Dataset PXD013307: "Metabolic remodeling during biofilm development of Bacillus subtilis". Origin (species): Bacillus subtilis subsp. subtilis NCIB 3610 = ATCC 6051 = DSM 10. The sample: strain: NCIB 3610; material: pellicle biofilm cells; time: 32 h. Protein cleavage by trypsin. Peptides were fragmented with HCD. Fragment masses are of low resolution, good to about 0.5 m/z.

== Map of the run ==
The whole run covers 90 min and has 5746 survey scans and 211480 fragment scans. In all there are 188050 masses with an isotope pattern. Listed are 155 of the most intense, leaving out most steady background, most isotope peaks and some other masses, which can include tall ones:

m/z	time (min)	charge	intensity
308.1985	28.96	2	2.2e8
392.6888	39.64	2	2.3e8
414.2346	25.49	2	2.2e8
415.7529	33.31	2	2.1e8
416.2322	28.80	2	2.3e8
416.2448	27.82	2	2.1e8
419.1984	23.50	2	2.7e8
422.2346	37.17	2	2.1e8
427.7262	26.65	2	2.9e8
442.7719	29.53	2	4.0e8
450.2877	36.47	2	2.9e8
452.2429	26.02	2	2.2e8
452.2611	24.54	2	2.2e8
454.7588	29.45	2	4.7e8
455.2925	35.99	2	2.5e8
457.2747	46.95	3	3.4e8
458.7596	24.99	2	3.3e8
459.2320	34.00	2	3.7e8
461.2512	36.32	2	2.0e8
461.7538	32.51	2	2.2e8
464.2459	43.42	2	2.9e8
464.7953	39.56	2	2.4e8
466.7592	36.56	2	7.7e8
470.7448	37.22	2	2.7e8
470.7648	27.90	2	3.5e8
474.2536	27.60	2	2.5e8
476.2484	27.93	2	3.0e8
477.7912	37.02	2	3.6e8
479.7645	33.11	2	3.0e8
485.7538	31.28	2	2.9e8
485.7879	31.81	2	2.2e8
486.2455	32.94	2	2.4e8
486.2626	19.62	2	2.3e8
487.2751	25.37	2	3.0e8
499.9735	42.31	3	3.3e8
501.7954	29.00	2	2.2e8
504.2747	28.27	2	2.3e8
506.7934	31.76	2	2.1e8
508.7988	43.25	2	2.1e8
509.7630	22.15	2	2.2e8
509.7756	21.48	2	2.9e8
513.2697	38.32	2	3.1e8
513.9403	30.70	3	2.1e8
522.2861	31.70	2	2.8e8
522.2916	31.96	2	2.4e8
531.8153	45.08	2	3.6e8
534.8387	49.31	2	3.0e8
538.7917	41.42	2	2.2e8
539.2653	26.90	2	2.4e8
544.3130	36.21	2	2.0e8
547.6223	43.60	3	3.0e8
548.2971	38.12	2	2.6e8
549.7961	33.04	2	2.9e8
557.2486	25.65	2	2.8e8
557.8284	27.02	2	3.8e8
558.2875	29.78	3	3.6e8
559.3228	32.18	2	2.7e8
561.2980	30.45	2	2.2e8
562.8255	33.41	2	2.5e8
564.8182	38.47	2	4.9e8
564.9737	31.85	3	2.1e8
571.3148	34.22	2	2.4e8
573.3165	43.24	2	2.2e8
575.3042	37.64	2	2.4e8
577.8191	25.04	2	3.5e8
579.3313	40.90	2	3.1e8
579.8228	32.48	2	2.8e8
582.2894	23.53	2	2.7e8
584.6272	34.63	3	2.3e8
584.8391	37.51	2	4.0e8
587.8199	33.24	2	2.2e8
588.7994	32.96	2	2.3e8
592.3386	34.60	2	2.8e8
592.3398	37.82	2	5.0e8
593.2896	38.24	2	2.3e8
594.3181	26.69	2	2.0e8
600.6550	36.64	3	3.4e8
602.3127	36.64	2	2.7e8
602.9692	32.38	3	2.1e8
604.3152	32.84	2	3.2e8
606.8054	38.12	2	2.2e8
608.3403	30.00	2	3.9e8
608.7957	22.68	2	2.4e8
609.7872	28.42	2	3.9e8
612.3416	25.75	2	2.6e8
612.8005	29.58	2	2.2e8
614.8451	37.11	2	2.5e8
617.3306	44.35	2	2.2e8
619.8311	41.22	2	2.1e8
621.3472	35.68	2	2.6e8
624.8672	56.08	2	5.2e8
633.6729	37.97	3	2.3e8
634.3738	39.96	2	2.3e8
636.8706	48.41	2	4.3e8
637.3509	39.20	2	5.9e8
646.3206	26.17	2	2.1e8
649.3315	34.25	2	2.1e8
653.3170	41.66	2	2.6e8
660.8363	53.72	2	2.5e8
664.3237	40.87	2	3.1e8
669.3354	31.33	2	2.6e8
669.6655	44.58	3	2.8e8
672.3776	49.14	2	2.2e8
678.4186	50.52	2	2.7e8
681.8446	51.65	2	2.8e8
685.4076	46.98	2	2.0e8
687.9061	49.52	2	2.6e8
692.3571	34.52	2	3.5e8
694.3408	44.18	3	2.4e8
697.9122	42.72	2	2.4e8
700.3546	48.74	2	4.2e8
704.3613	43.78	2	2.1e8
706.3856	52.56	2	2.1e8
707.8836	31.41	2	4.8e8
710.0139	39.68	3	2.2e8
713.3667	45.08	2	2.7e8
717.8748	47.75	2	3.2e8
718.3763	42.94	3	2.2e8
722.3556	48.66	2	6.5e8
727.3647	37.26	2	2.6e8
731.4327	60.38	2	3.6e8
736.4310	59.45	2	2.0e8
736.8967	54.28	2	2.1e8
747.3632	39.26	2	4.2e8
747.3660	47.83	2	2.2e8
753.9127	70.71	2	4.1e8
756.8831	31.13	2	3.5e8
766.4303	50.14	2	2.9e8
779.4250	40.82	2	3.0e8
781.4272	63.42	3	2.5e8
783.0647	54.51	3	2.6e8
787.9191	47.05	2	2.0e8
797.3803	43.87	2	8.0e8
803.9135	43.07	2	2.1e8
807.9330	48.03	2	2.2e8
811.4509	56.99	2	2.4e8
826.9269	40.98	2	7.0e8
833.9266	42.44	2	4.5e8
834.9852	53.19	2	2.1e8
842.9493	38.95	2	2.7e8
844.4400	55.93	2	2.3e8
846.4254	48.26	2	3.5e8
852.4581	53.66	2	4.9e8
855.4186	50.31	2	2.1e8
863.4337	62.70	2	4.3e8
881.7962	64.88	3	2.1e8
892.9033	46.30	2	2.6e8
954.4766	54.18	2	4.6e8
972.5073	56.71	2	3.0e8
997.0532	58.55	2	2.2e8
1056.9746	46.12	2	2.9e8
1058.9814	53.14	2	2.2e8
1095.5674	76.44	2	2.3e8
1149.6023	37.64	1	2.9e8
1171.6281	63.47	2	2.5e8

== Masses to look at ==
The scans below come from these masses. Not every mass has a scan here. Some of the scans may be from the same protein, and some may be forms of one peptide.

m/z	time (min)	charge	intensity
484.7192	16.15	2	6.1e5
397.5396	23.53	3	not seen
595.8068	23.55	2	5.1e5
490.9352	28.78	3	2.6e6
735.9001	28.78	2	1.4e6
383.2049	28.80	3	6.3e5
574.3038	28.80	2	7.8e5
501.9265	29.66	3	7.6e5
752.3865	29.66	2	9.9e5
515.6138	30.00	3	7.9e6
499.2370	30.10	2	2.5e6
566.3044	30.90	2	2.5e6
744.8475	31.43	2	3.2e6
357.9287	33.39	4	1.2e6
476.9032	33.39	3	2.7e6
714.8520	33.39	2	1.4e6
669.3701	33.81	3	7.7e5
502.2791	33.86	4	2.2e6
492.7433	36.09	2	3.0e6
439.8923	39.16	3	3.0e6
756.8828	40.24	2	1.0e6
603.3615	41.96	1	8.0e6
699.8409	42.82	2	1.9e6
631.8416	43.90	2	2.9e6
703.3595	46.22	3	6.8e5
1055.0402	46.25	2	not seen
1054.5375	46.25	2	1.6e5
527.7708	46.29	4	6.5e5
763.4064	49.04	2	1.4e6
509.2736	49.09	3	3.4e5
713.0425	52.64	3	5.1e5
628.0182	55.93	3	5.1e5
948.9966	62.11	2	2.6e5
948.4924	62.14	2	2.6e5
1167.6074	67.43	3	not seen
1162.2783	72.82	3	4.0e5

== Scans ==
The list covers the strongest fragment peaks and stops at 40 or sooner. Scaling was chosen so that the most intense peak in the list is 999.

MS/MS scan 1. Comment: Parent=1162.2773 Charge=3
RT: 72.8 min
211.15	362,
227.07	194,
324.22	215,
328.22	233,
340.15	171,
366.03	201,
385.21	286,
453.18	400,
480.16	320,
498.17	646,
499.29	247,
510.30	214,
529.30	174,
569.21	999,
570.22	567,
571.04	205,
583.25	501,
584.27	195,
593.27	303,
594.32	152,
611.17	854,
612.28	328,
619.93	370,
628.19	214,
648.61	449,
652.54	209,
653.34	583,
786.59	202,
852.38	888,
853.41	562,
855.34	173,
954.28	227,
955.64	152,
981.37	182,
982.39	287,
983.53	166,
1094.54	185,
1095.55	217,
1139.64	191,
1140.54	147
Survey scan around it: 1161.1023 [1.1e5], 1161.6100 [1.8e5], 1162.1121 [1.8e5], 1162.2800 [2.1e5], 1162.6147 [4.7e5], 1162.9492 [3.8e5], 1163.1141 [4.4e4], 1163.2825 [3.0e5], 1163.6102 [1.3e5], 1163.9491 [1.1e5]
Best match: TPELGIPFVGGAVGYLSYDMIPLIEPSVPSHTK (confidence 90%)
From: Anthranilate synthase component 1 (trpE, P03963)
Ion assignments: 385.21 is y3, 569.21 is y5, 852.38 is y8, 981.37 is y9, 1094.54 is y10, 1095.55 is y19^2, 328.22 is b3, 498.17 is b5, 611.17 is b6, 855.34 is b8, 954.28 is b9, 619.93 is b13^2, 786.59 is b16^2, 480.16 is b5-H2O, 593.27 is b6-H2O, 1139.64 is b22^2 or b12, 499.29 is b5 M+1, 594.32 is b6-H2O M+1, 612.28 is b6 M+1, 853.41 is y8 M+1

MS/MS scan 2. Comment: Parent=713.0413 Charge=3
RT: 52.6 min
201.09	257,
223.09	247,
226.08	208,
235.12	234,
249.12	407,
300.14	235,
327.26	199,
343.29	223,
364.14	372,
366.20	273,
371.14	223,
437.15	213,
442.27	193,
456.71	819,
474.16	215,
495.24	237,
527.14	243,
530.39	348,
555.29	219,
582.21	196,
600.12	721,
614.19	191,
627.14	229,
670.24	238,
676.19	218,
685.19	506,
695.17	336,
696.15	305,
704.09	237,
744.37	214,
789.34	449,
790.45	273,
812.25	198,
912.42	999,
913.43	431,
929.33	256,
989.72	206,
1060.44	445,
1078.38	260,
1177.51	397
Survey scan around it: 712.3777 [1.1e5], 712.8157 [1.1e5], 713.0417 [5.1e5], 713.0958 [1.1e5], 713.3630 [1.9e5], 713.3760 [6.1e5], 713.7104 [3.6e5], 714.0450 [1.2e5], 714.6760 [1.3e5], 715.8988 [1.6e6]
Best match: GVHPVDALMSAFPAGTLTGAPK (confidence 60%)
From: Anthranilate synthase component 1 (trpE, P03963), if the peptide is right
Ion assignments: 744.37 is y8, 912.42 is y10, 456.71 is y10^2, 530.39 is y11^2, 676.19 is b7, 789.34 is b8, 1078.38 is b11, 226.08 is y2-H2O, 670.24 is y7-NH3, 790.45 is b8 M+1, 913.43 is y10 M+1

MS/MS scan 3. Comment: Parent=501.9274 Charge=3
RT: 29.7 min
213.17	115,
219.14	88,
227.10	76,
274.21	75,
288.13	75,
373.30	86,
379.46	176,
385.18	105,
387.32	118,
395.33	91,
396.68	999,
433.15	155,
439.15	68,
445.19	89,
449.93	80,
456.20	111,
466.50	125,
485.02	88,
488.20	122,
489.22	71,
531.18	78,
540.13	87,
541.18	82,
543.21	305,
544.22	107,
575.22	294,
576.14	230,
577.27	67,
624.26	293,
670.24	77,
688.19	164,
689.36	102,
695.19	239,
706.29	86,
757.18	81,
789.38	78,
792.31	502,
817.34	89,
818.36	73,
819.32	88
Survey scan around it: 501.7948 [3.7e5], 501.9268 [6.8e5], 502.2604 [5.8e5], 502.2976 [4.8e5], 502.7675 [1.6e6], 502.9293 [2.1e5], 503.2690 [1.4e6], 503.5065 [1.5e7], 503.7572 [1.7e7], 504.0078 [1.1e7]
Best match: EDKADEQISTIVR (confidence 99%)
From: Anthranilate synthase component 1 (trpE, P03963)
Ion assignments: 274.21 is y2, 387.32 is y3, 488.20 is y4, 575.22 is y5, 288.13 is y5^2, 688.19 is b6, 227.10 is b2-H2O, 456.20 is b8-H2O^2

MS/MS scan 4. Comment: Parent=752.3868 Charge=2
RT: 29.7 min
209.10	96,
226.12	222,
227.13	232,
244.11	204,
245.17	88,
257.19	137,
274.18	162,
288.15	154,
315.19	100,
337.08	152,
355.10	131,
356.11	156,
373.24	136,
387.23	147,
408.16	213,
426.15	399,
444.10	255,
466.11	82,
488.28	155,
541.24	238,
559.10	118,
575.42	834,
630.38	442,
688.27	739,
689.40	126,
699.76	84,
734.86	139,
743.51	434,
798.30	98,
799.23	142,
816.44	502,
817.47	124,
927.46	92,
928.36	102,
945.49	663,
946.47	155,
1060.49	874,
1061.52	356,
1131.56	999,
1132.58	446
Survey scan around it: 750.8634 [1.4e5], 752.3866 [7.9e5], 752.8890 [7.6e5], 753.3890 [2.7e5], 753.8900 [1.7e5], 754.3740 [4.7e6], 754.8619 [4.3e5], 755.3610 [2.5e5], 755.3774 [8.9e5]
The same neutral mass as scan 3, at another charge and at about the same time. The peaks in common include that scan's y2, y3, y4 and y5.
Best match: EDKADEQISTIVR (confidence 99%)
From: Anthranilate synthase component 1 (trpE, P03963)
Ion assignments: 274.18 is y2, 387.23 is y3, 488.28 is y4, 575.42 is y5, 816.44 is y7, 945.49 is y8, 1060.49 is y9, 1131.56 is y10, 630.38 is y11^2, 373.24 is b3, 444.10 is b4, 559.10 is b5, 257.19 is y2-NH3, 927.46 is y8-H2O, 227.13 is b2-H2O, 355.10 is b3-H2O, 356.11 is b3-NH3, 426.15 is b4-H2O, 541.24 is b5-H2O, 798.30 is b7-H2O, 799.23 is b7-NH3, 688.27 is b6 or y6, 743.51 is p-H2O^2, 817.47 is y7 M+1, 946.47 is y8 M+1, 1061.52 is y9 M+1, 1132.58 is y10 M+1

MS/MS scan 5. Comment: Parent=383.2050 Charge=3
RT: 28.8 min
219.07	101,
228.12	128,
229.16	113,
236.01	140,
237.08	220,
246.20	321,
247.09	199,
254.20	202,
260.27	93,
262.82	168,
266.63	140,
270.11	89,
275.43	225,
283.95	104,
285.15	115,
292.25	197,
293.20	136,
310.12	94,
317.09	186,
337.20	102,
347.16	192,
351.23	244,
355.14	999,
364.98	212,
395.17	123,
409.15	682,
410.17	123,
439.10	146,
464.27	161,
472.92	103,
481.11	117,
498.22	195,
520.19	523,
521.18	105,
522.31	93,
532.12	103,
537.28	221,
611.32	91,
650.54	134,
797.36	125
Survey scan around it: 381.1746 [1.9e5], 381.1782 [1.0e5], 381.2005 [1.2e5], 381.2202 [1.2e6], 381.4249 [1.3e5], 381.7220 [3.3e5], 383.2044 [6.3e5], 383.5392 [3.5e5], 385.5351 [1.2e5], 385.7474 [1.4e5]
Best match: NVHFIQYAR (confidence 99%)
From: Anthranilate synthase component 1 (trpE, P03963)
Ion assignments: 246.20 is y2, 409.15 is y3, 537.28 is y4, 797.36 is y6, 351.23 is b3, 498.22 is b4, 611.32 is b5, 228.12 is y2-H2O, 410.17 is y3 M+1

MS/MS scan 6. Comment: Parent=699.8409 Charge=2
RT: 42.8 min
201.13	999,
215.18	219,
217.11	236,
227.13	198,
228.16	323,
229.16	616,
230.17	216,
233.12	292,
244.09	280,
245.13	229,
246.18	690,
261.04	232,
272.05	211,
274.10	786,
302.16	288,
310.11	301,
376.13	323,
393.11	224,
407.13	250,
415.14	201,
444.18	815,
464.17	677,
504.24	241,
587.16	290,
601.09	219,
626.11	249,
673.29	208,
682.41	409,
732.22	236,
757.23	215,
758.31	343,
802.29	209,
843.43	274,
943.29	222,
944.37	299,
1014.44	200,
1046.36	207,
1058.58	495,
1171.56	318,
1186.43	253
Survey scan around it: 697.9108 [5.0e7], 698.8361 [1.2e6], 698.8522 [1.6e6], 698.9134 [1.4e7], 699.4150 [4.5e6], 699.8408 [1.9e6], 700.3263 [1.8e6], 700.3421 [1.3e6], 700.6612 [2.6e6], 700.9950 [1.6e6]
Best match: EVLNWMNTTYK (confidence 99%)
From: Anthranilate synthase component 1 (trpE, P03963)
Ion assignments: 310.11 is y2, 626.11 is y5, 757.23 is y6, 943.29 is y7, 229.16 is b2, 393.11 is y3-H2O, 201.13 is a2

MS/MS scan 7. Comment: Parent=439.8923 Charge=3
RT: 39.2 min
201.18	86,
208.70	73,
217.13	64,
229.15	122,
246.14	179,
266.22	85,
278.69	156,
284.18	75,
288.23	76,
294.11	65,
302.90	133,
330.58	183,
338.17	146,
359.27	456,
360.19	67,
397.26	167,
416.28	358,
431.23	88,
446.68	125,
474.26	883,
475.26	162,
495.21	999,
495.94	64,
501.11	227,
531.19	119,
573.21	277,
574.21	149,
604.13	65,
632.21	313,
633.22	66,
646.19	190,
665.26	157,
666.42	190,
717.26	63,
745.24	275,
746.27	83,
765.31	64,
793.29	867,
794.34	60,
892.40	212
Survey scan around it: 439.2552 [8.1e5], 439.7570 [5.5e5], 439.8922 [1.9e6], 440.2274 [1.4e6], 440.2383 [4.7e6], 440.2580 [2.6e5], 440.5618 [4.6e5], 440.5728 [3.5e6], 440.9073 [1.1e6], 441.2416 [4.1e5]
Best match: AEHYMLVDLAR (confidence 99%)
From: Anthranilate synthase component 1 (trpE, P03963)
Ion assignments: 246.14 is y2, 359.27 is y3, 474.26 is y4, 573.21 is y5, 416.28 is y10^3, 201.18 is b2, 338.17 is b3, 501.11 is b4, 632.21 is b5, 745.24 is b6, 229.15 is y2-NH3, 360.19 is y3 M+1, 475.26 is y4 M+1, 633.22 is b5 M+1, 746.27 is b6 M+1

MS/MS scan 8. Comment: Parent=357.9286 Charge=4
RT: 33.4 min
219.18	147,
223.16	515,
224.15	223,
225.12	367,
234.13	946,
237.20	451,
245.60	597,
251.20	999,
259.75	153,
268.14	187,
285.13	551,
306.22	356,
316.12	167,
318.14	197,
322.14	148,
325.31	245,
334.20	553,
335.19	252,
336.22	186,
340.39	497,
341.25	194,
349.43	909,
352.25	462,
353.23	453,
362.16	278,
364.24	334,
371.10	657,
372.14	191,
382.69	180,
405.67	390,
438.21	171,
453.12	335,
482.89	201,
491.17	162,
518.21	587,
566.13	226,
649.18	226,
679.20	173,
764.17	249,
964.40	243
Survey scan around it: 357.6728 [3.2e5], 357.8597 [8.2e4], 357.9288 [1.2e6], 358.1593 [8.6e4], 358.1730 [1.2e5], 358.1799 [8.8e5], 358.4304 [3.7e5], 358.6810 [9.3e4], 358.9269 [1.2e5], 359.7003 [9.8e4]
Best match: TIHIAEDMFHSK (confidence 99%)
From: Anthranilate synthase component 1 (trpE, P03963)
Ion assignments: 234.13 is y2, 371.10 is y3, 518.21 is y4, 649.18 is y5, 325.31 is y5^2, 764.17 is y6, 382.69 is y6^2, 964.40 is y8, 482.89 is y8^2, 322.14 is y8^3, 405.67 is y10^3, 352.25 is b3, 438.21 is y7-H2O^2, 259.75 is y4^2 or b5-H2O^2, 372.14 is y3 M+1

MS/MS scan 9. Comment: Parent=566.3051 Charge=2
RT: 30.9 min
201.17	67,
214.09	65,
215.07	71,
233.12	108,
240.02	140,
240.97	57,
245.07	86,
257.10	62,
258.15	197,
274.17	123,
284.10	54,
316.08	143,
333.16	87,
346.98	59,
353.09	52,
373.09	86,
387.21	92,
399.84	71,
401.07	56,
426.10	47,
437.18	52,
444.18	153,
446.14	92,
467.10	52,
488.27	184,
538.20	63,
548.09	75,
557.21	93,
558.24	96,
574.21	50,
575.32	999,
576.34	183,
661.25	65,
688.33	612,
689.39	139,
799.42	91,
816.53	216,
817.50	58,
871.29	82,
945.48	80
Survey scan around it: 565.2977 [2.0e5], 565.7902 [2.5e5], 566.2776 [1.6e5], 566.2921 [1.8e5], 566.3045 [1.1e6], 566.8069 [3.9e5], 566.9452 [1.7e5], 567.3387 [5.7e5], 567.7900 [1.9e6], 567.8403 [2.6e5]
Against scan 4, the neutral mass is about 372.16 Da lighter. Shared peaks include that scan's y2, y3, y4, y5, y7 and y8. Shifted by that mass: that scan's y9 to 688.33 (y6 here).
Best match: ADEQISTIVR (confidence 99%)
From: Anthranilate synthase component 1 (trpE, P03963)
Ion assignments: 274.17 is y2, 387.21 is y3, 488.27 is y4, 575.32 is y5, 688.33 is y6, 816.53 is y7, 945.48 is y8, 316.08 is b3, 444.18 is b4, 557.21 is b5, 257.10 is y2-NH3, 799.42 is y7-NH3, 399.84 is y7-H2O^2, 426.10 is b4-H2O, 576.34 is y5 M+1, 689.39 is y6 M+1, 817.50 is y7 M+1

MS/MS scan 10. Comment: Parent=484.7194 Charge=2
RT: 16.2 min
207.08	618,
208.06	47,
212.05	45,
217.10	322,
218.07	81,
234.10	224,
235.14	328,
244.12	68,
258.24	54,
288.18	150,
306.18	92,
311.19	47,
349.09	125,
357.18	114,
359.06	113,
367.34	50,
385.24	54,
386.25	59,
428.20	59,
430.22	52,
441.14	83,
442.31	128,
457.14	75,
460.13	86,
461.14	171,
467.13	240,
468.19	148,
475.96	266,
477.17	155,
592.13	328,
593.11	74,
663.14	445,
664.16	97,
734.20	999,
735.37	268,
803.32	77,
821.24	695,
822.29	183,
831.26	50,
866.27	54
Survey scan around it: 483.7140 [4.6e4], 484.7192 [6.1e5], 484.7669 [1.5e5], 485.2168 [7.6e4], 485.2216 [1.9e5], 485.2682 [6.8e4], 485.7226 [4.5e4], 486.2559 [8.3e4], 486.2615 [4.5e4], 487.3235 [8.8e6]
Best match: FSAADQDSK (confidence 99%)
From: Anthranilate synthase component 1 (trpE, P03963)
Ion assignments: 234.10 is y2, 349.09 is y3, 592.13 is y5, 663.14 is y6, 734.20 is y7, 821.24 is y8, 235.14 is b2, 306.18 is b3, 460.13 is y4-NH3, 803.32 is y8-H2O, 288.18 is b3-H2O, 359.06 is b4-H2O, 207.08 is a2, 217.10 is b2-H2O or y2-NH3, 475.96 is p-H2O^2, 593.11 is y5 M+1, 664.16 is y6 M+1

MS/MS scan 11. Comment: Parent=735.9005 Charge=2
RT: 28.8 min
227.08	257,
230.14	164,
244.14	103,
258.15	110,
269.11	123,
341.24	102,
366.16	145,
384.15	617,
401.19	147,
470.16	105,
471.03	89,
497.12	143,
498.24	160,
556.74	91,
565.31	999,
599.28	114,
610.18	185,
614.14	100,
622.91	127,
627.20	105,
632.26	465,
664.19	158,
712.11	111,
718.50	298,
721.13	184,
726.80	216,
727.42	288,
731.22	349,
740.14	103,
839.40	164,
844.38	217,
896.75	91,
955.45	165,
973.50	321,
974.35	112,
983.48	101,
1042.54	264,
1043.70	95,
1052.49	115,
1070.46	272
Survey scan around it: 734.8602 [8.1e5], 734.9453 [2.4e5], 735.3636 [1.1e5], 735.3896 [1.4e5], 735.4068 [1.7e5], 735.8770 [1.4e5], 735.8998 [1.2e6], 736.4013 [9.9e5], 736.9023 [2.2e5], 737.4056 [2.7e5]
Best match: LLDREIVGSSPER (confidence 99%)
From: Anthranilate synthase component 1 (trpE, P03963)
Ion assignments: 401.19 is y3, 632.26 is y6, 731.22 is y7, 366.16 is y7^2, 844.38 is y8, 973.50 is y9, 565.31 is y10^2, 622.91 is y11^2, 227.08 is b2, 498.24 is b4, 627.20 is b5, 839.40 is b7, 983.48 is b9, 1070.46 is b10, 384.15 is y3-NH3, 610.18 is b5-NH3, 1052.49 is b10-H2O, 599.28 is a5, 1042.54 is a10, 470.16 is y4-H2O or a4, 955.45 is y9-H2O or a9, 726.80 is p-H2O^2, 974.35 is y9 M+1

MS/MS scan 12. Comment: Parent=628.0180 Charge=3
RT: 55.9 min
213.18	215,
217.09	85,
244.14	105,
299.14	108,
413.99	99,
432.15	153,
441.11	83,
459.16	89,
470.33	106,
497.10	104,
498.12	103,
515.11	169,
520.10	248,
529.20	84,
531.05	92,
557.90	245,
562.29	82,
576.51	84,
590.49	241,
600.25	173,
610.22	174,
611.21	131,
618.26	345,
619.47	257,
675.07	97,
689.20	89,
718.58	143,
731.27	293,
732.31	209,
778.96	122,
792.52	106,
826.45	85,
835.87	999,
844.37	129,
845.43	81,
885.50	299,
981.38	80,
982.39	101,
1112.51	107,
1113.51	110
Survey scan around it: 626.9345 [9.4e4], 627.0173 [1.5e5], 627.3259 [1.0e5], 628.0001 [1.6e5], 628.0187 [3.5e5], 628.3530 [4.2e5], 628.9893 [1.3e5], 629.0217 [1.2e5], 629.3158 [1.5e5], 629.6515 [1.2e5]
Best match: IVSFSHVMHIISVVTGR (confidence 99%)
From: Anthranilate synthase component 1 (trpE, P03963)
Ion assignments: 432.15 is y4, 618.26 is y6, 731.27 is y7, 844.37 is y8, 981.38 is y9, 1112.51 is y10, 675.07 is y12^2, 718.58 is y13^2, 835.87 is y15^2, 590.49 is y16^3, 213.18 is b2, 576.51 is b10^2, 600.25 is y6-H2O, 845.43 is y8 M+1

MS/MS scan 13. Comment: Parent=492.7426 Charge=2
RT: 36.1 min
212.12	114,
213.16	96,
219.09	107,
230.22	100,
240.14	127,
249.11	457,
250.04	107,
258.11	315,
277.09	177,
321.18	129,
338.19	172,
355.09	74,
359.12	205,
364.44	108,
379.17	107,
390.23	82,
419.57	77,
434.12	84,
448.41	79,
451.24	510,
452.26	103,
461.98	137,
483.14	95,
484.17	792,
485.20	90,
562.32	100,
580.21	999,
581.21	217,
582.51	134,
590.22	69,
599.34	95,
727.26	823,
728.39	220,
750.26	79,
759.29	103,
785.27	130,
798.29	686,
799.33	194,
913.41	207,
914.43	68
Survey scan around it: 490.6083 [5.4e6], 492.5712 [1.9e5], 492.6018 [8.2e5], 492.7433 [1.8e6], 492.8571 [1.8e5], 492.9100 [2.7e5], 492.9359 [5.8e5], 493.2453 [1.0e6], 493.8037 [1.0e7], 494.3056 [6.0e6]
Best match: ADAFELYR (confidence 99%)
From: Anthranilate synthase component 1 (trpE, P03963)
Ion assignments: 338.19 is y2, 451.24 is y3, 580.21 is y4, 727.26 is y5, 364.44 is y5^2, 798.29 is y6, 913.41 is y7, 258.11 is b3, 321.18 is y2-NH3, 434.12 is y3-NH3, 562.32 is y4-H2O, 355.09 is y5-H2O^2, 448.41 is y7-H2O^2, 240.14 is b3-H2O, 230.22 is a3, 484.17 is p-H2O^2, 452.26 is y3 M+1, 581.21 is y4 M+1, 728.39 is y5 M+1, 799.33 is y6 M+1, 914.43 is y7 M+1

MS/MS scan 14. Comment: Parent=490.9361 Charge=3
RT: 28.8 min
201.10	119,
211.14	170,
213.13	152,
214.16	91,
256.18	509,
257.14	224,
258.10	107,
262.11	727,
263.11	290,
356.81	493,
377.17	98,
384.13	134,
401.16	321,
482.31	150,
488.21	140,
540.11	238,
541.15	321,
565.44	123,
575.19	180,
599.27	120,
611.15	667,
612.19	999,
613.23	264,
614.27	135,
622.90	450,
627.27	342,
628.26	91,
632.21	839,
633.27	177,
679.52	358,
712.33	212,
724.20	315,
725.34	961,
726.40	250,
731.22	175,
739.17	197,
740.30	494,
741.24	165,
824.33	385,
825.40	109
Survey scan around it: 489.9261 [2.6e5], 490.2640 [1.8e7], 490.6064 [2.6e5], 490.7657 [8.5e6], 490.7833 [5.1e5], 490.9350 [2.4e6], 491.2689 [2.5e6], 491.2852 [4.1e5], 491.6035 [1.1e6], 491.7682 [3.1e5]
The same neutral mass as scan 11, in a different charge state and at about the same time. Shared peaks include scan 11's b5, y3, y6, y7, y10^2 and y11^2.
Best match: LLDREIVGSSPER (confidence 99%)
From: Anthranilate synthase component 1 (trpE, P03963)
Ion assignments: 401.16 is y3, 201.10 is y3^2, 488.21 is y4, 575.19 is y5, 632.21 is y6, 731.22 is y7, 565.44 is y10^2, 377.17 is y10^3, 622.90 is y11^2, 679.52 is y12^2, 627.27 is b5, 740.30 is b6, 384.13 is y3-NH3, 599.27 is a5, 628.26 is b5 M+1, 633.27 is y6 M+1, 741.24 is b6 M+1

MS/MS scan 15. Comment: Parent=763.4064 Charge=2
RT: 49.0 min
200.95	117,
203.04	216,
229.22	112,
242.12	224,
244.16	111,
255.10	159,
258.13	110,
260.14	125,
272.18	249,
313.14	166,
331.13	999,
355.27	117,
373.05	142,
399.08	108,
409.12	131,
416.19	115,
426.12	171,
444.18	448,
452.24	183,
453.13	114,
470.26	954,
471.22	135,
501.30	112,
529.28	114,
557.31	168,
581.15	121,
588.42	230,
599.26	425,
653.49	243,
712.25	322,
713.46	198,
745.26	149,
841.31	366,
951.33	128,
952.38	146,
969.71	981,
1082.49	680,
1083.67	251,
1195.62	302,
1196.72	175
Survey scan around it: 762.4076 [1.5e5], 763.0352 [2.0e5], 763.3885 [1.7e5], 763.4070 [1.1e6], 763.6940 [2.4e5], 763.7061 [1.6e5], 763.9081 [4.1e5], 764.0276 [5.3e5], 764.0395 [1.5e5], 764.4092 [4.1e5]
Best match: AMQLLQELEPTPR (confidence 99%)
From: Anthranilate synthase component 1 (trpE, P03963)
Ion assignments: 272.18 is y2, 373.05 is y3, 470.26 is y4, 599.26 is y5, 712.25 is y6, 841.31 is y7, 1082.49 is y9, 1195.62 is y10, 203.04 is b2, 331.13 is b3, 444.18 is b4, 557.31 is b5, 255.10 is y2-NH3, 452.24 is y4-H2O, 952.38 is y8-NH3, 653.49 is y11-H2O^2, 313.14 is b3-H2O, 426.12 is b4-H2O, 416.19 is a4, 529.28 is a5, 471.22 is y4 M+1, 1083.67 is y9 M+1, 1196.72 is y10 M+1

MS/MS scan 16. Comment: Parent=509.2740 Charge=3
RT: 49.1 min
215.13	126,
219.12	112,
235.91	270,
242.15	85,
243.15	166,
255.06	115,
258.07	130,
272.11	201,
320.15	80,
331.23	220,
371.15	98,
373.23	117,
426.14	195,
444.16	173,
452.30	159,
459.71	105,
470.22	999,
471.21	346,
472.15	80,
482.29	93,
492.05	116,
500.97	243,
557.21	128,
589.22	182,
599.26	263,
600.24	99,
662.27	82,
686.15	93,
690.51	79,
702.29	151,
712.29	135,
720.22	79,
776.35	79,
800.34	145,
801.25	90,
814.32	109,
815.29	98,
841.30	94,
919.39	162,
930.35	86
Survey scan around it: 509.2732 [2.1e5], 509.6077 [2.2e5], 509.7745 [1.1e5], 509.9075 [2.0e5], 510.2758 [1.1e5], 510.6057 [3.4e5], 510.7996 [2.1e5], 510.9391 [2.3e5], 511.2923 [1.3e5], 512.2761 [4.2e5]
Same neutral mass as scan 15, at another charge and at about the same time. The peaks in common include that scan's b4, b5, y2, y3, y4, y5, y6 and y7.
Best match: AMQLLQELEPTPR (confidence 99%)
From: Anthranilate synthase component 1 (trpE, P03963)
Ion assignments: 272.11 is y2, 373.23 is y3, 470.22 is y4, 599.26 is y5, 712.29 is y6, 841.30 is y7, 662.27 is y11^2, 331.23 is b3, 444.16 is b4, 557.21 is b5, 814.32 is b7, 255.06 is y2-NH3, 426.14 is b4-H2O, 471.21 is y4 M+1, 600.24 is y5 M+1

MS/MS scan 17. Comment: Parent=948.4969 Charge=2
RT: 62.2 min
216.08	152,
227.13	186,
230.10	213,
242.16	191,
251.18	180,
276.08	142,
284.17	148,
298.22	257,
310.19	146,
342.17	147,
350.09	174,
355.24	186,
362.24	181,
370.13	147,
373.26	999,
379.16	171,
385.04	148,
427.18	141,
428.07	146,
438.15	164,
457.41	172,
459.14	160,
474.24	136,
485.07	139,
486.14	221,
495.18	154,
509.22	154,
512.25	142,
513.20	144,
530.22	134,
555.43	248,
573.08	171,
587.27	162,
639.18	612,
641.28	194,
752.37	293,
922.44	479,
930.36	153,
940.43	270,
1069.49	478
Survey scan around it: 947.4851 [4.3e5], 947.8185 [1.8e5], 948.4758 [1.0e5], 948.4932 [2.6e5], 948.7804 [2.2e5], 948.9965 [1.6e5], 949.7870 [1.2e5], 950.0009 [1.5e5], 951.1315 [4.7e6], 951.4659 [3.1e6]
Best match: TPVSQQWFGILPYGFR (confidence 99%)
From: Uncharacterized protein YqzE (yqzE, O32020)
Ion assignments: 379.16 is y3, 639.18 is y5, 752.37 is y6, 922.44 is y8, 1069.49 is y9, 298.22 is b3, 385.04 is b4, 513.20 is b5, 641.28 is b6, 495.18 is b5-H2O

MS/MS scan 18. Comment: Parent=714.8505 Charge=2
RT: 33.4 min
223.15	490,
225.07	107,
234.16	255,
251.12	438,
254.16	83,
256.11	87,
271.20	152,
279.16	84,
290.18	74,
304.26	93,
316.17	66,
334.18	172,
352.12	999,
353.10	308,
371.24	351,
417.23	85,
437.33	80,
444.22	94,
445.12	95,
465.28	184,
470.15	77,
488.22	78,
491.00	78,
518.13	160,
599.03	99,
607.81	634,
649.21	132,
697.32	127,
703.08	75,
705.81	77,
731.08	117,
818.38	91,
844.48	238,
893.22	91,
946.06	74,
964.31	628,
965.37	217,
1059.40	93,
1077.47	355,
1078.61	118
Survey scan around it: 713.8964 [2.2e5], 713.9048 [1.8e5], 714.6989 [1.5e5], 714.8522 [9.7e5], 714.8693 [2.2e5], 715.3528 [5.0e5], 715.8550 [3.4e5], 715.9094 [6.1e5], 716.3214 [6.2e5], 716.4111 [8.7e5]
The same neutral mass as scan 8, in a different charge state and at about the same time. Shared peaks include that scan's b3, y2, y3, y4, y5 and y8.
Best match: TIHIAEDMFHSK (confidence 99%)
From: Anthranilate synthase component 1 (trpE, P03963)
Ion assignments: 234.16 is y2, 371.24 is y3, 518.13 is y4, 649.21 is y5, 964.31 is y8, 1077.47 is y9, 607.81 is y10^2, 352.12 is b3, 465.28 is b4, 1059.40 is y9-H2O, 334.18 is b3-H2O, 437.33 is a4, 893.22 is y7 or b8-H2O, 705.81 is p-H2O^2, 353.10 is b3 M+1, 965.37 is y8 M+1, 1078.61 is y9 M+1

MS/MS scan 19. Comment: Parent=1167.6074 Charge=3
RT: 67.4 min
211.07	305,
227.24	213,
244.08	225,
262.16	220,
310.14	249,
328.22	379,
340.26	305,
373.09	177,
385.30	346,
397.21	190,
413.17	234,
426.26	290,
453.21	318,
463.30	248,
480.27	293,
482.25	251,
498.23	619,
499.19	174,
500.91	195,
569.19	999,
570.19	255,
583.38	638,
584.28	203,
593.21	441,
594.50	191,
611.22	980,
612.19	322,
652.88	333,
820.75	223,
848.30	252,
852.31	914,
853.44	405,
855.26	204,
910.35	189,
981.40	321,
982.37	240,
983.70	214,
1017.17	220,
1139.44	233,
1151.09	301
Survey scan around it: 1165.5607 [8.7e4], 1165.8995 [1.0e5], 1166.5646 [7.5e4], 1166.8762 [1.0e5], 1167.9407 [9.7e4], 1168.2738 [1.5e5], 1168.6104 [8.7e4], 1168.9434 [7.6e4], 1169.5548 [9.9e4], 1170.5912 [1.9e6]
Against scan 1, the neutral mass is about 15.99 Da heavier. The peaks in common include scan 1's b3, b5, b6, b8, y3, y5, y8 and y9.
Best match: TPELGIPFVGGAVGYLSYDM[Oxidation]IPLIEPSVPSHTK (confidence 90%)
From: Anthranilate synthase component 1 (trpE, P03963)
Ion assignments: 385.30 is y3, 569.19 is y5, 852.31 is y8, 981.40 is y9, 652.88 is y12^2, 328.22 is b3, 498.23 is b5, 611.22 is b6, 855.26 is b8, 1139.44 is b12, 310.14 is b3-H2O, 480.27 is b5-H2O, 593.21 is b6-H2O, 413.17 is a4, 499.19 is b5 M+1, 570.19 is y5 M+1, 612.19 is b6 M+1, 853.44 is y8 M+1, 982.37 is y9 M+1

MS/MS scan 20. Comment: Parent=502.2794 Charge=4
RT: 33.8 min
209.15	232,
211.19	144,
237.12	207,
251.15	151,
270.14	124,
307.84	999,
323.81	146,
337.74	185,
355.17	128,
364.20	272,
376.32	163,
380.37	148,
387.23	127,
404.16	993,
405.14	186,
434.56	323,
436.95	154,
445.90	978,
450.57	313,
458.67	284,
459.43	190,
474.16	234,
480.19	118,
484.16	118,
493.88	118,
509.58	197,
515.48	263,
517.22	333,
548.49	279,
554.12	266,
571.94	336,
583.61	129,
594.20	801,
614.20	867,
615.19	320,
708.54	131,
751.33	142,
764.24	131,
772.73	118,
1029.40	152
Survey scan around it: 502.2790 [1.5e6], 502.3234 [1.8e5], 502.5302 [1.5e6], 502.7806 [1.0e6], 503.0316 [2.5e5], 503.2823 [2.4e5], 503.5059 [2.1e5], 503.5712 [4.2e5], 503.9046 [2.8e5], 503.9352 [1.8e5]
Best match: LIHVQDGHLEIHPIAGTR (confidence 99%)
From: Anthranilate synthase component 1 (trpE, P03963)
Ion assignments: 404.16 is y4, 517.22 is y5, 614.20 is y6, 307.84 is y6^2, 751.33 is y7, 376.32 is y7^2, 554.12 is y10^2, 434.56 is y12^3, 708.54 is y13^2, 772.73 is y14^2, 515.48 is y14^3, 548.49 is y15^3, 594.20 is y16^3, 364.20 is b3, 450.57 is b8^2, 571.94 is b10^2, 387.23 is y4-NH3, 209.15 is b2-H2O, 405.14 is y4 M+1, 615.19 is y6 M+1

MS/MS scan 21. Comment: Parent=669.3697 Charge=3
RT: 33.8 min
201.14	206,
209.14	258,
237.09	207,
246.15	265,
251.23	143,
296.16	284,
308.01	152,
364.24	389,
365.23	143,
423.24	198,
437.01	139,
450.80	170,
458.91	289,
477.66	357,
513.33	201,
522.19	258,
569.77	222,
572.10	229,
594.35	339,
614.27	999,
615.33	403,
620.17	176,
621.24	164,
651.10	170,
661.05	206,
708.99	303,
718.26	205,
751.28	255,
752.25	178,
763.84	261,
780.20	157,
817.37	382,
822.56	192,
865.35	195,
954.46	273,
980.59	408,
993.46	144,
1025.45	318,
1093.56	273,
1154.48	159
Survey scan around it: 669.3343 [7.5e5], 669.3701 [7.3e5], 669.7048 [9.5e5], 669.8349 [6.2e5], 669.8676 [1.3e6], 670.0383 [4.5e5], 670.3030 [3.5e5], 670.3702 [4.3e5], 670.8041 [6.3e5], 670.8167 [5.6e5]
The same neutral mass as scan 20, at another charge and at about the same time. Recurring here: that scan's b3, b8^2, b10^2, y6, y7 and y16^3.
Best match: LIHVQDGHLEIHPIAGTR (confidence 99%)
From: Anthranilate synthase component 1 (trpE, P03963)
Ion assignments: 614.27 is y6, 751.28 is y7, 993.46 is y9, 651.10 is y12^2, 594.35 is y16^3, 364.24 is b3, 296.16 is b5^2, 450.80 is b8^2, 572.10 is b10^2, 209.14 is b2-H2O, 615.33 is y6 M+1

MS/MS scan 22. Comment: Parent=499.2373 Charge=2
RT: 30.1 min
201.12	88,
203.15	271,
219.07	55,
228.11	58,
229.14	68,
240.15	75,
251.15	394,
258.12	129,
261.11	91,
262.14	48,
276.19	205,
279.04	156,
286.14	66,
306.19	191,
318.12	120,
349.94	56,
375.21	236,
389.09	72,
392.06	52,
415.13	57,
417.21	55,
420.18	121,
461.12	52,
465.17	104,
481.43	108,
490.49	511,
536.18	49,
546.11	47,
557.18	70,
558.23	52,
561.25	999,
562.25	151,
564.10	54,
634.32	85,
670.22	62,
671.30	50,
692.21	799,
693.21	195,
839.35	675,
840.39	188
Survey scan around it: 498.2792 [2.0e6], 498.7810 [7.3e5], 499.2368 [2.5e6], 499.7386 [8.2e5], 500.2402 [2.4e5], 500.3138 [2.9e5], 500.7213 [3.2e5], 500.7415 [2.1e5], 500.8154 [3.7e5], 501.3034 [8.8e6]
Best match: SAFMADVEK (confidence 99%)
From: Anthranilate synthase component 1 (trpE, P03963)
Ion assignments: 276.19 is y2, 375.21 is y3, 561.25 is y5, 692.21 is y6, 839.35 is y7, 306.19 is b3, 258.12 is y2-H2O, 420.18 is y7^2 or b4-NH3, 490.49 is p-H2O^2, 562.25 is y5 M+1, 693.21 is y6 M+1, 840.39 is y7 M+1

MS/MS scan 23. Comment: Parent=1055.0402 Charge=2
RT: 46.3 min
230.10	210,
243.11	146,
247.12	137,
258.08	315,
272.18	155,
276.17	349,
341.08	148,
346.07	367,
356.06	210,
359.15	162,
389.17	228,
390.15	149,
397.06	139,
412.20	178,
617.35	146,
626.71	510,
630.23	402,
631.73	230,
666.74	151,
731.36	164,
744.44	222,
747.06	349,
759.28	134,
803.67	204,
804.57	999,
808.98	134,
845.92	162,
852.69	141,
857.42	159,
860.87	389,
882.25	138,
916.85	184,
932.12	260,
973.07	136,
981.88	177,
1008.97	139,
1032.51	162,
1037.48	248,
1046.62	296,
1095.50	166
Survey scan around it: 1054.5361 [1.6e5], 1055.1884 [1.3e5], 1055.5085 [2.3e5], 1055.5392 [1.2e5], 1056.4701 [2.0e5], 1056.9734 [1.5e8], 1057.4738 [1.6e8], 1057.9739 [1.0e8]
Best match: MDVFHQNHLELQNLIEK selected as M+1 (confidence 60%); or MDVFHQ[Deamidated]NHLELQNLIEK (confidence 20%); or MDVFHQN[Deamidated]HLELQNLIEK (confidence 15%)
The extra dalton could be deamidation or an isotope peak.
From: Anthranilate synthase component 1 (trpE, P03963)
Ion assignments under the best match: 276.17 is y2, 389.17 is y3, 744.44 is y6, 857.42 is y7, 247.12 is b2, 346.07 is b3, 630.23 is b5, 626.71 is b10^2, 747.06 is b12^2, 860.87 is b14^2, 258.08 is y2-H2O

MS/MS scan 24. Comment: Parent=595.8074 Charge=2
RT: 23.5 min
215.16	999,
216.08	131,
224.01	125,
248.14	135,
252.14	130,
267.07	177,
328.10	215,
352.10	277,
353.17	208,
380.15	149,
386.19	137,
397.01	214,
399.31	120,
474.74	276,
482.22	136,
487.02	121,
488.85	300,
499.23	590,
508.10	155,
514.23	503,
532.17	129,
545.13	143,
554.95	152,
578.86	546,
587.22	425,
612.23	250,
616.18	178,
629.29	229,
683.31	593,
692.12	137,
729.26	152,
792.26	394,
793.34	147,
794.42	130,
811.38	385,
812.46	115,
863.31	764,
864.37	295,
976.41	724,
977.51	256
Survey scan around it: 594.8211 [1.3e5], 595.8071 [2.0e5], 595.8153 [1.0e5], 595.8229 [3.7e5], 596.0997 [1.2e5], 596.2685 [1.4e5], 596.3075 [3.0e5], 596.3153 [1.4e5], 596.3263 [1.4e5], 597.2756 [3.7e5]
Best match: TLIAYDHETK (confidence 99%)
From: Anthranilate synthase component 1 (trpE, P03963)
Ion assignments: 248.14 is y2, 514.23 is y4, 629.29 is y5, 792.26 is y6, 863.31 is y7, 976.41 is y8, 488.85 is y8^2, 545.13 is y9^2, 215.16 is b2, 328.10 is b3, 399.31 is b4, 612.23 is y5-NH3, 587.22 is p-H2O^2, 793.34 is y6 M+1, 864.37 is y7 M+1, 977.51 is y8 M+1

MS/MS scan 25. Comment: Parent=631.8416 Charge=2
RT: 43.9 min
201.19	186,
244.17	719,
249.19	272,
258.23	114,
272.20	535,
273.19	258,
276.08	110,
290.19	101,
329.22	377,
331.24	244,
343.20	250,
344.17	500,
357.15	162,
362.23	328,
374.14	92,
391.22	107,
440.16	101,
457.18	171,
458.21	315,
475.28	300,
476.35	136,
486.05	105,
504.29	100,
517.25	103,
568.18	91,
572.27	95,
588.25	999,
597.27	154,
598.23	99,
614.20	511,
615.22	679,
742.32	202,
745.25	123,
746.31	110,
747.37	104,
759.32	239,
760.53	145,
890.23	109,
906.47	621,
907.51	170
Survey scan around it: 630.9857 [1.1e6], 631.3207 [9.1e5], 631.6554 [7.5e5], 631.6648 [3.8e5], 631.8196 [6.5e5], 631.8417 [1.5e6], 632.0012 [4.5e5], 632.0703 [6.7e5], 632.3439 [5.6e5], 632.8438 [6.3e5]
Best match: AGDIFQGVLSQK (confidence 99%)
From: Anthranilate synthase component 1 (trpE, P03963)
Ion assignments: 362.23 is y3, 475.28 is y4, 759.32 is y7, 906.47 is y8, 244.17 is b3, 357.15 is b4, 504.29 is b5, 258.23 is y2-NH3, 344.17 is y3-H2O, 458.21 is y4-NH3, 615.22 is b6-NH3, 907.51 is y8 M+1

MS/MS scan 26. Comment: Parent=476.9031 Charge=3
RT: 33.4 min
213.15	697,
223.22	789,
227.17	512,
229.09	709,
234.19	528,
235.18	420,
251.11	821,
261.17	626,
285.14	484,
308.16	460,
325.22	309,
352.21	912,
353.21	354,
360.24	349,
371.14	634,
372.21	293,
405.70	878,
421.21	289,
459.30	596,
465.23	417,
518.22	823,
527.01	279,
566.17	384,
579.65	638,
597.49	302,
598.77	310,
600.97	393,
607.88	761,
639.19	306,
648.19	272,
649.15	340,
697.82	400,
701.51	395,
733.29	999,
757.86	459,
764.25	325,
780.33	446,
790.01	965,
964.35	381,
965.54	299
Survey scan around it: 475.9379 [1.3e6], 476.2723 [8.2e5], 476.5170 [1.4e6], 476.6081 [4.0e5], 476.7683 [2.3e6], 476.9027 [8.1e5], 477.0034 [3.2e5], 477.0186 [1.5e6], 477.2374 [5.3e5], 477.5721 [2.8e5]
The same neutral mass as scan 18, at another charge and at about the same time. The peaks in common include scan 18's b3, b4, y2, y3, y4, y5, y8 and y10^2.
Best match: TIHIAEDMFHSK (confidence 99%)
From: Anthranilate synthase component 1 (trpE, P03963)
Ion assignments: 234.19 is y2, 371.14 is y3, 518.22 is y4, 649.15 is y5, 764.25 is y6, 964.35 is y8, 607.88 is y10^2, 405.70 is y10^3, 352.21 is b3, 465.23 is b4, 780.33 is b7, 965.54 is y8 M+1

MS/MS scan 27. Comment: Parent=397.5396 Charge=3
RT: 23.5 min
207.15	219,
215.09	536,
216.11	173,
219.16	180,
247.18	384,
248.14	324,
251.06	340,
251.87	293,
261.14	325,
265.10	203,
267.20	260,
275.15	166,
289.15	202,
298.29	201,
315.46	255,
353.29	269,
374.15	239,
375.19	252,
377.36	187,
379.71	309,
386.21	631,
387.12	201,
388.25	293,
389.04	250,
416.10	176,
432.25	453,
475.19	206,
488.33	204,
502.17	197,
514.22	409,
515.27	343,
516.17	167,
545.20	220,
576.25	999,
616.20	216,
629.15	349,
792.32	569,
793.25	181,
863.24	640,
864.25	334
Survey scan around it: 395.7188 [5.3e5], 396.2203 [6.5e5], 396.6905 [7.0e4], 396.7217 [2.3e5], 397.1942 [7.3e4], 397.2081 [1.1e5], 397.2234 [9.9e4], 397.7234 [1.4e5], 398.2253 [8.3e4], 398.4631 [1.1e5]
The same neutral mass as scan 24, in a different charge state and at about the same time. Recurring here: scan 24's b2, y2, y4, y5, y6, y7 and y9^2.
Best match: TLIAYDHETK (confidence 99%)
From: Anthranilate synthase component 1 (trpE, P03963)
Ion assignments: 248.14 is y2, 514.22 is y4, 629.15 is y5, 315.46 is y5^2, 792.32 is y6, 863.24 is y7, 432.25 is y7^2, 545.20 is y9^2, 215.09 is b2, 793.25 is y6 M+1, 864.25 is y7 M+1

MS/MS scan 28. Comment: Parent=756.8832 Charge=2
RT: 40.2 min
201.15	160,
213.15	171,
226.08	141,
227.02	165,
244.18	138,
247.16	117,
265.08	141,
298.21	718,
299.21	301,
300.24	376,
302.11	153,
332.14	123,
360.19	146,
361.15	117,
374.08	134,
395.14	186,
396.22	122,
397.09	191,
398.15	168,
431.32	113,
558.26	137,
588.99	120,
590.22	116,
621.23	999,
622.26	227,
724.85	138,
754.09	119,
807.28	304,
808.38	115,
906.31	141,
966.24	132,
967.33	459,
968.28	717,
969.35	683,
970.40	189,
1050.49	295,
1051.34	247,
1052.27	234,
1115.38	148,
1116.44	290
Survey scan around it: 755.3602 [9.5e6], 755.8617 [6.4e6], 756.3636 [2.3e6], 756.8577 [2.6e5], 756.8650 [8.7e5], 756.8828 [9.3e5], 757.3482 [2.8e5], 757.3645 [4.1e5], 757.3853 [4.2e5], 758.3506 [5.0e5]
Best match: VAEYGSVSVPEFTK (confidence 90%)
From: Anthranilate synthase component 1 (trpE, P03963)
Ion assignments: 395.14 is y3, 621.23 is y5, 807.28 is y7, 906.31 is y8, 1050.49 is y10, 300.24 is b3, 622.26 is y5 M+1, 808.38 is y7 M+1, 1051.34 is y10 M+1

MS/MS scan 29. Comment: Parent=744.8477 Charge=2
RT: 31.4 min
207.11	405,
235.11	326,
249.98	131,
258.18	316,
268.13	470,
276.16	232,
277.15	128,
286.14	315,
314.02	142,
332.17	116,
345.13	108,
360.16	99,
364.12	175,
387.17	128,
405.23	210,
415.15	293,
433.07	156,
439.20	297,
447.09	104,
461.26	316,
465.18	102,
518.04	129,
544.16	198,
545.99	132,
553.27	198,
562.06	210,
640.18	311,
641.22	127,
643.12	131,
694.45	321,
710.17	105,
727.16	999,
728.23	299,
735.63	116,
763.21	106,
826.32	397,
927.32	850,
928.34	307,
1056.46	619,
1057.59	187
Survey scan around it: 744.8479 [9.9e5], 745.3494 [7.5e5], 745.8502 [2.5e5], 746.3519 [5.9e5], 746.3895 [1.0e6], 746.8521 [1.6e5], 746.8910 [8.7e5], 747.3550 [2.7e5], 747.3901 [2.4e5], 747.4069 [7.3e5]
Best match: TPSFETVSSNYEK (confidence 99%)
From: Anthranilate synthase component 1 (trpE, P03963)
Ion assignments: 276.16 is y2, 439.20 is y3, 553.27 is y4, 640.18 is y5, 727.16 is y6, 364.12 is y6^2, 826.32 is y7, 927.32 is y8, 1056.46 is y9, 694.45 is y12^2, 286.14 is b3, 433.07 is b4, 562.06 is b5, 710.17 is y6-NH3, 268.13 is b3-H2O, 415.15 is b4-H2O, 544.16 is b5-H2O, 258.18 is a3, 405.23 is a4, 735.63 is p-H2O^2, 641.22 is y5 M+1, 728.23 is y6 M+1, 928.34 is y8 M+1, 1057.59 is y9 M+1

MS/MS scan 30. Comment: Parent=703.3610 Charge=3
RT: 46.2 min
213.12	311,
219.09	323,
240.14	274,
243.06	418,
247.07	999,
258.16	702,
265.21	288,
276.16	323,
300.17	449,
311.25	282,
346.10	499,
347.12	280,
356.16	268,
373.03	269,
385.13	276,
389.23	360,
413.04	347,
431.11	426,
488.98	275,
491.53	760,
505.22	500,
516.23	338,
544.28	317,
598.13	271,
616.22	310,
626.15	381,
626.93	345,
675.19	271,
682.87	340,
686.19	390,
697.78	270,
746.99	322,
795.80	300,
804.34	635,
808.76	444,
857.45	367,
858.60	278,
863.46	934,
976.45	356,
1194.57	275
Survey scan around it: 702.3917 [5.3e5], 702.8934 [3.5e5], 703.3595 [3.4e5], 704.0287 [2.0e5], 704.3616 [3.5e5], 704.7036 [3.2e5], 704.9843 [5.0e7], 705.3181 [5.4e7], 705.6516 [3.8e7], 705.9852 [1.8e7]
Best match: MDVFHQNHLELQNLIEK (confidence 99%)
From: Anthranilate synthase component 1 (trpE, P03963)
Ion assignments: 276.16 is y2, 389.23 is y3, 616.22 is y5, 373.03 is y6^2, 857.45 is y7, 413.04 is y10^3, 808.76 is y13^2, 247.07 is b2, 346.10 is b3, 505.22 is b8^2, 626.15 is b10^2, 682.87 is b11^2, 746.99 is b12^2, 804.34 is b13^2, 219.09 is a2, 697.78 is p-H2O^3

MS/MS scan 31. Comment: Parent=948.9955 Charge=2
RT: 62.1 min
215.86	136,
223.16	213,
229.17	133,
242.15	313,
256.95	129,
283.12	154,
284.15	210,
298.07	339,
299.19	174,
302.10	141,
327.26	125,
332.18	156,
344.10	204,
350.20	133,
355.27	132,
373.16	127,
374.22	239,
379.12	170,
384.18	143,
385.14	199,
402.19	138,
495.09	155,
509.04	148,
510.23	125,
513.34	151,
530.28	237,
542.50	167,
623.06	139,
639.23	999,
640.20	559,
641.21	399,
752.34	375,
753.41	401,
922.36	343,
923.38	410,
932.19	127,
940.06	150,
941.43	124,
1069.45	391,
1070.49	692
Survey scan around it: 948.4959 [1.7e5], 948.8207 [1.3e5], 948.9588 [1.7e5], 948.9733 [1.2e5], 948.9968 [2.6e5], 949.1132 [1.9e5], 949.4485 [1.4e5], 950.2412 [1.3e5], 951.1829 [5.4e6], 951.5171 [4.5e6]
Best match: TPVSQQWFGILPYGFR selected as M+1 (confidence 99%)
From: Uncharacterized protein YqzE (yqzE, O32020)
Ion assignments: 379.12 is y3, 639.23 is y5, 752.34 is y6, 922.36 is y8, 1069.45 is y9, 298.07 is b3, 385.14 is b4, 495.09 is b5-H2O

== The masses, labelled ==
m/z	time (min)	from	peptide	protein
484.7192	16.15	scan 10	FSAADQDSK	trpE
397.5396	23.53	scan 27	TLIAYDHETK	trpE
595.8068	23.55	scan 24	TLIAYDHETK	trpE
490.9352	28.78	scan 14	LLDREIVGSSPER	trpE
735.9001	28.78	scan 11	LLDREIVGSSPER	trpE
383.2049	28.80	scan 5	NVHFIQYAR	trpE
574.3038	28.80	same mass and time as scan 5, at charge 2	NVHFIQYAR	trpE
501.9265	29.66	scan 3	EDKADEQISTIVR	trpE
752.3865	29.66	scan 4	EDKADEQISTIVR	trpE
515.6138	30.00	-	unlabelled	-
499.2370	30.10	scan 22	SAFMADVEK	trpE
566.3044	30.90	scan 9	ADEQISTIVR	trpE
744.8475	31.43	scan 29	TPSFETVSSNYEK	trpE
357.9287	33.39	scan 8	TIHIAEDMFHSK	trpE
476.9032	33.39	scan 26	TIHIAEDMFHSK	trpE
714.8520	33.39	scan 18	TIHIAEDMFHSK	trpE
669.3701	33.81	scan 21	LIHVQDGHLEIHPIAGTR	trpE
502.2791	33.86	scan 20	LIHVQDGHLEIHPIAGTR	trpE
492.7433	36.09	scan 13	ADAFELYR	trpE
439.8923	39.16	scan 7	AEHYMLVDLAR	trpE
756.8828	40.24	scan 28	VAEYGSVSVPEFTK	trpE
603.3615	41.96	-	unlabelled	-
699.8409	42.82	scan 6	EVLNWMNTTYK	trpE
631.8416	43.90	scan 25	AGDIFQGVLSQK	trpE
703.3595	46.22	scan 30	MDVFHQNHLELQNLIEK	trpE
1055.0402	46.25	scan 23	MDVFHQNHLELQNLIEK selected as M+1 (uncertain)	trpE
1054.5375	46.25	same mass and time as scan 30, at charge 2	MDVFHQNHLELQNLIEK	trpE
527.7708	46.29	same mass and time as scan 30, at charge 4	MDVFHQNHLELQNLIEK	trpE
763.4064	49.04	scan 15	AMQLLQELEPTPR	trpE
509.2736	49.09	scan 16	AMQLLQELEPTPR	trpE
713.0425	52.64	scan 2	GVHPVDALMSAFPAGTLTGAPK (uncertain)	trpE, if the peptide is right
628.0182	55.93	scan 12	IVSFSHVMHIISVVTGR	trpE
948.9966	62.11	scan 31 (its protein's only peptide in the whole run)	TPVSQQWFGILPYGFR selected as M+1	yqzE (rests on one peptide)
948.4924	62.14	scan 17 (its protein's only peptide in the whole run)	TPVSQQWFGILPYGFR	yqzE (rests on one peptide)
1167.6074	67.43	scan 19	TPELGIPFVGGAVGYLSYDM[Oxidation]IPLIEPSVPSHTK	trpE
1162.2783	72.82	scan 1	TPELGIPFVGGAVGYLSYDMIPLIEPSVPSHTK	trpE

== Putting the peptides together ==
- Scans 1, 3, 4, 5, 6, 7, 8, 9, 10, 11, 12, 13, 14, 15, 16, 18, 19, 20, 21, 22, 23, 24, 25, 26, 27, 28, 29 and 30: 19 peptides of Anthranilate synthase component 1 (trpE, P03963). These scans cover residues 78-86, 96-106, 109-141, 155-173, 184-200, 219-240, 247-258, 265-272, 288-318, 342-352, 358-388, 416-428 and 491-515 of its 515 residues. Scan 2 may belong here too.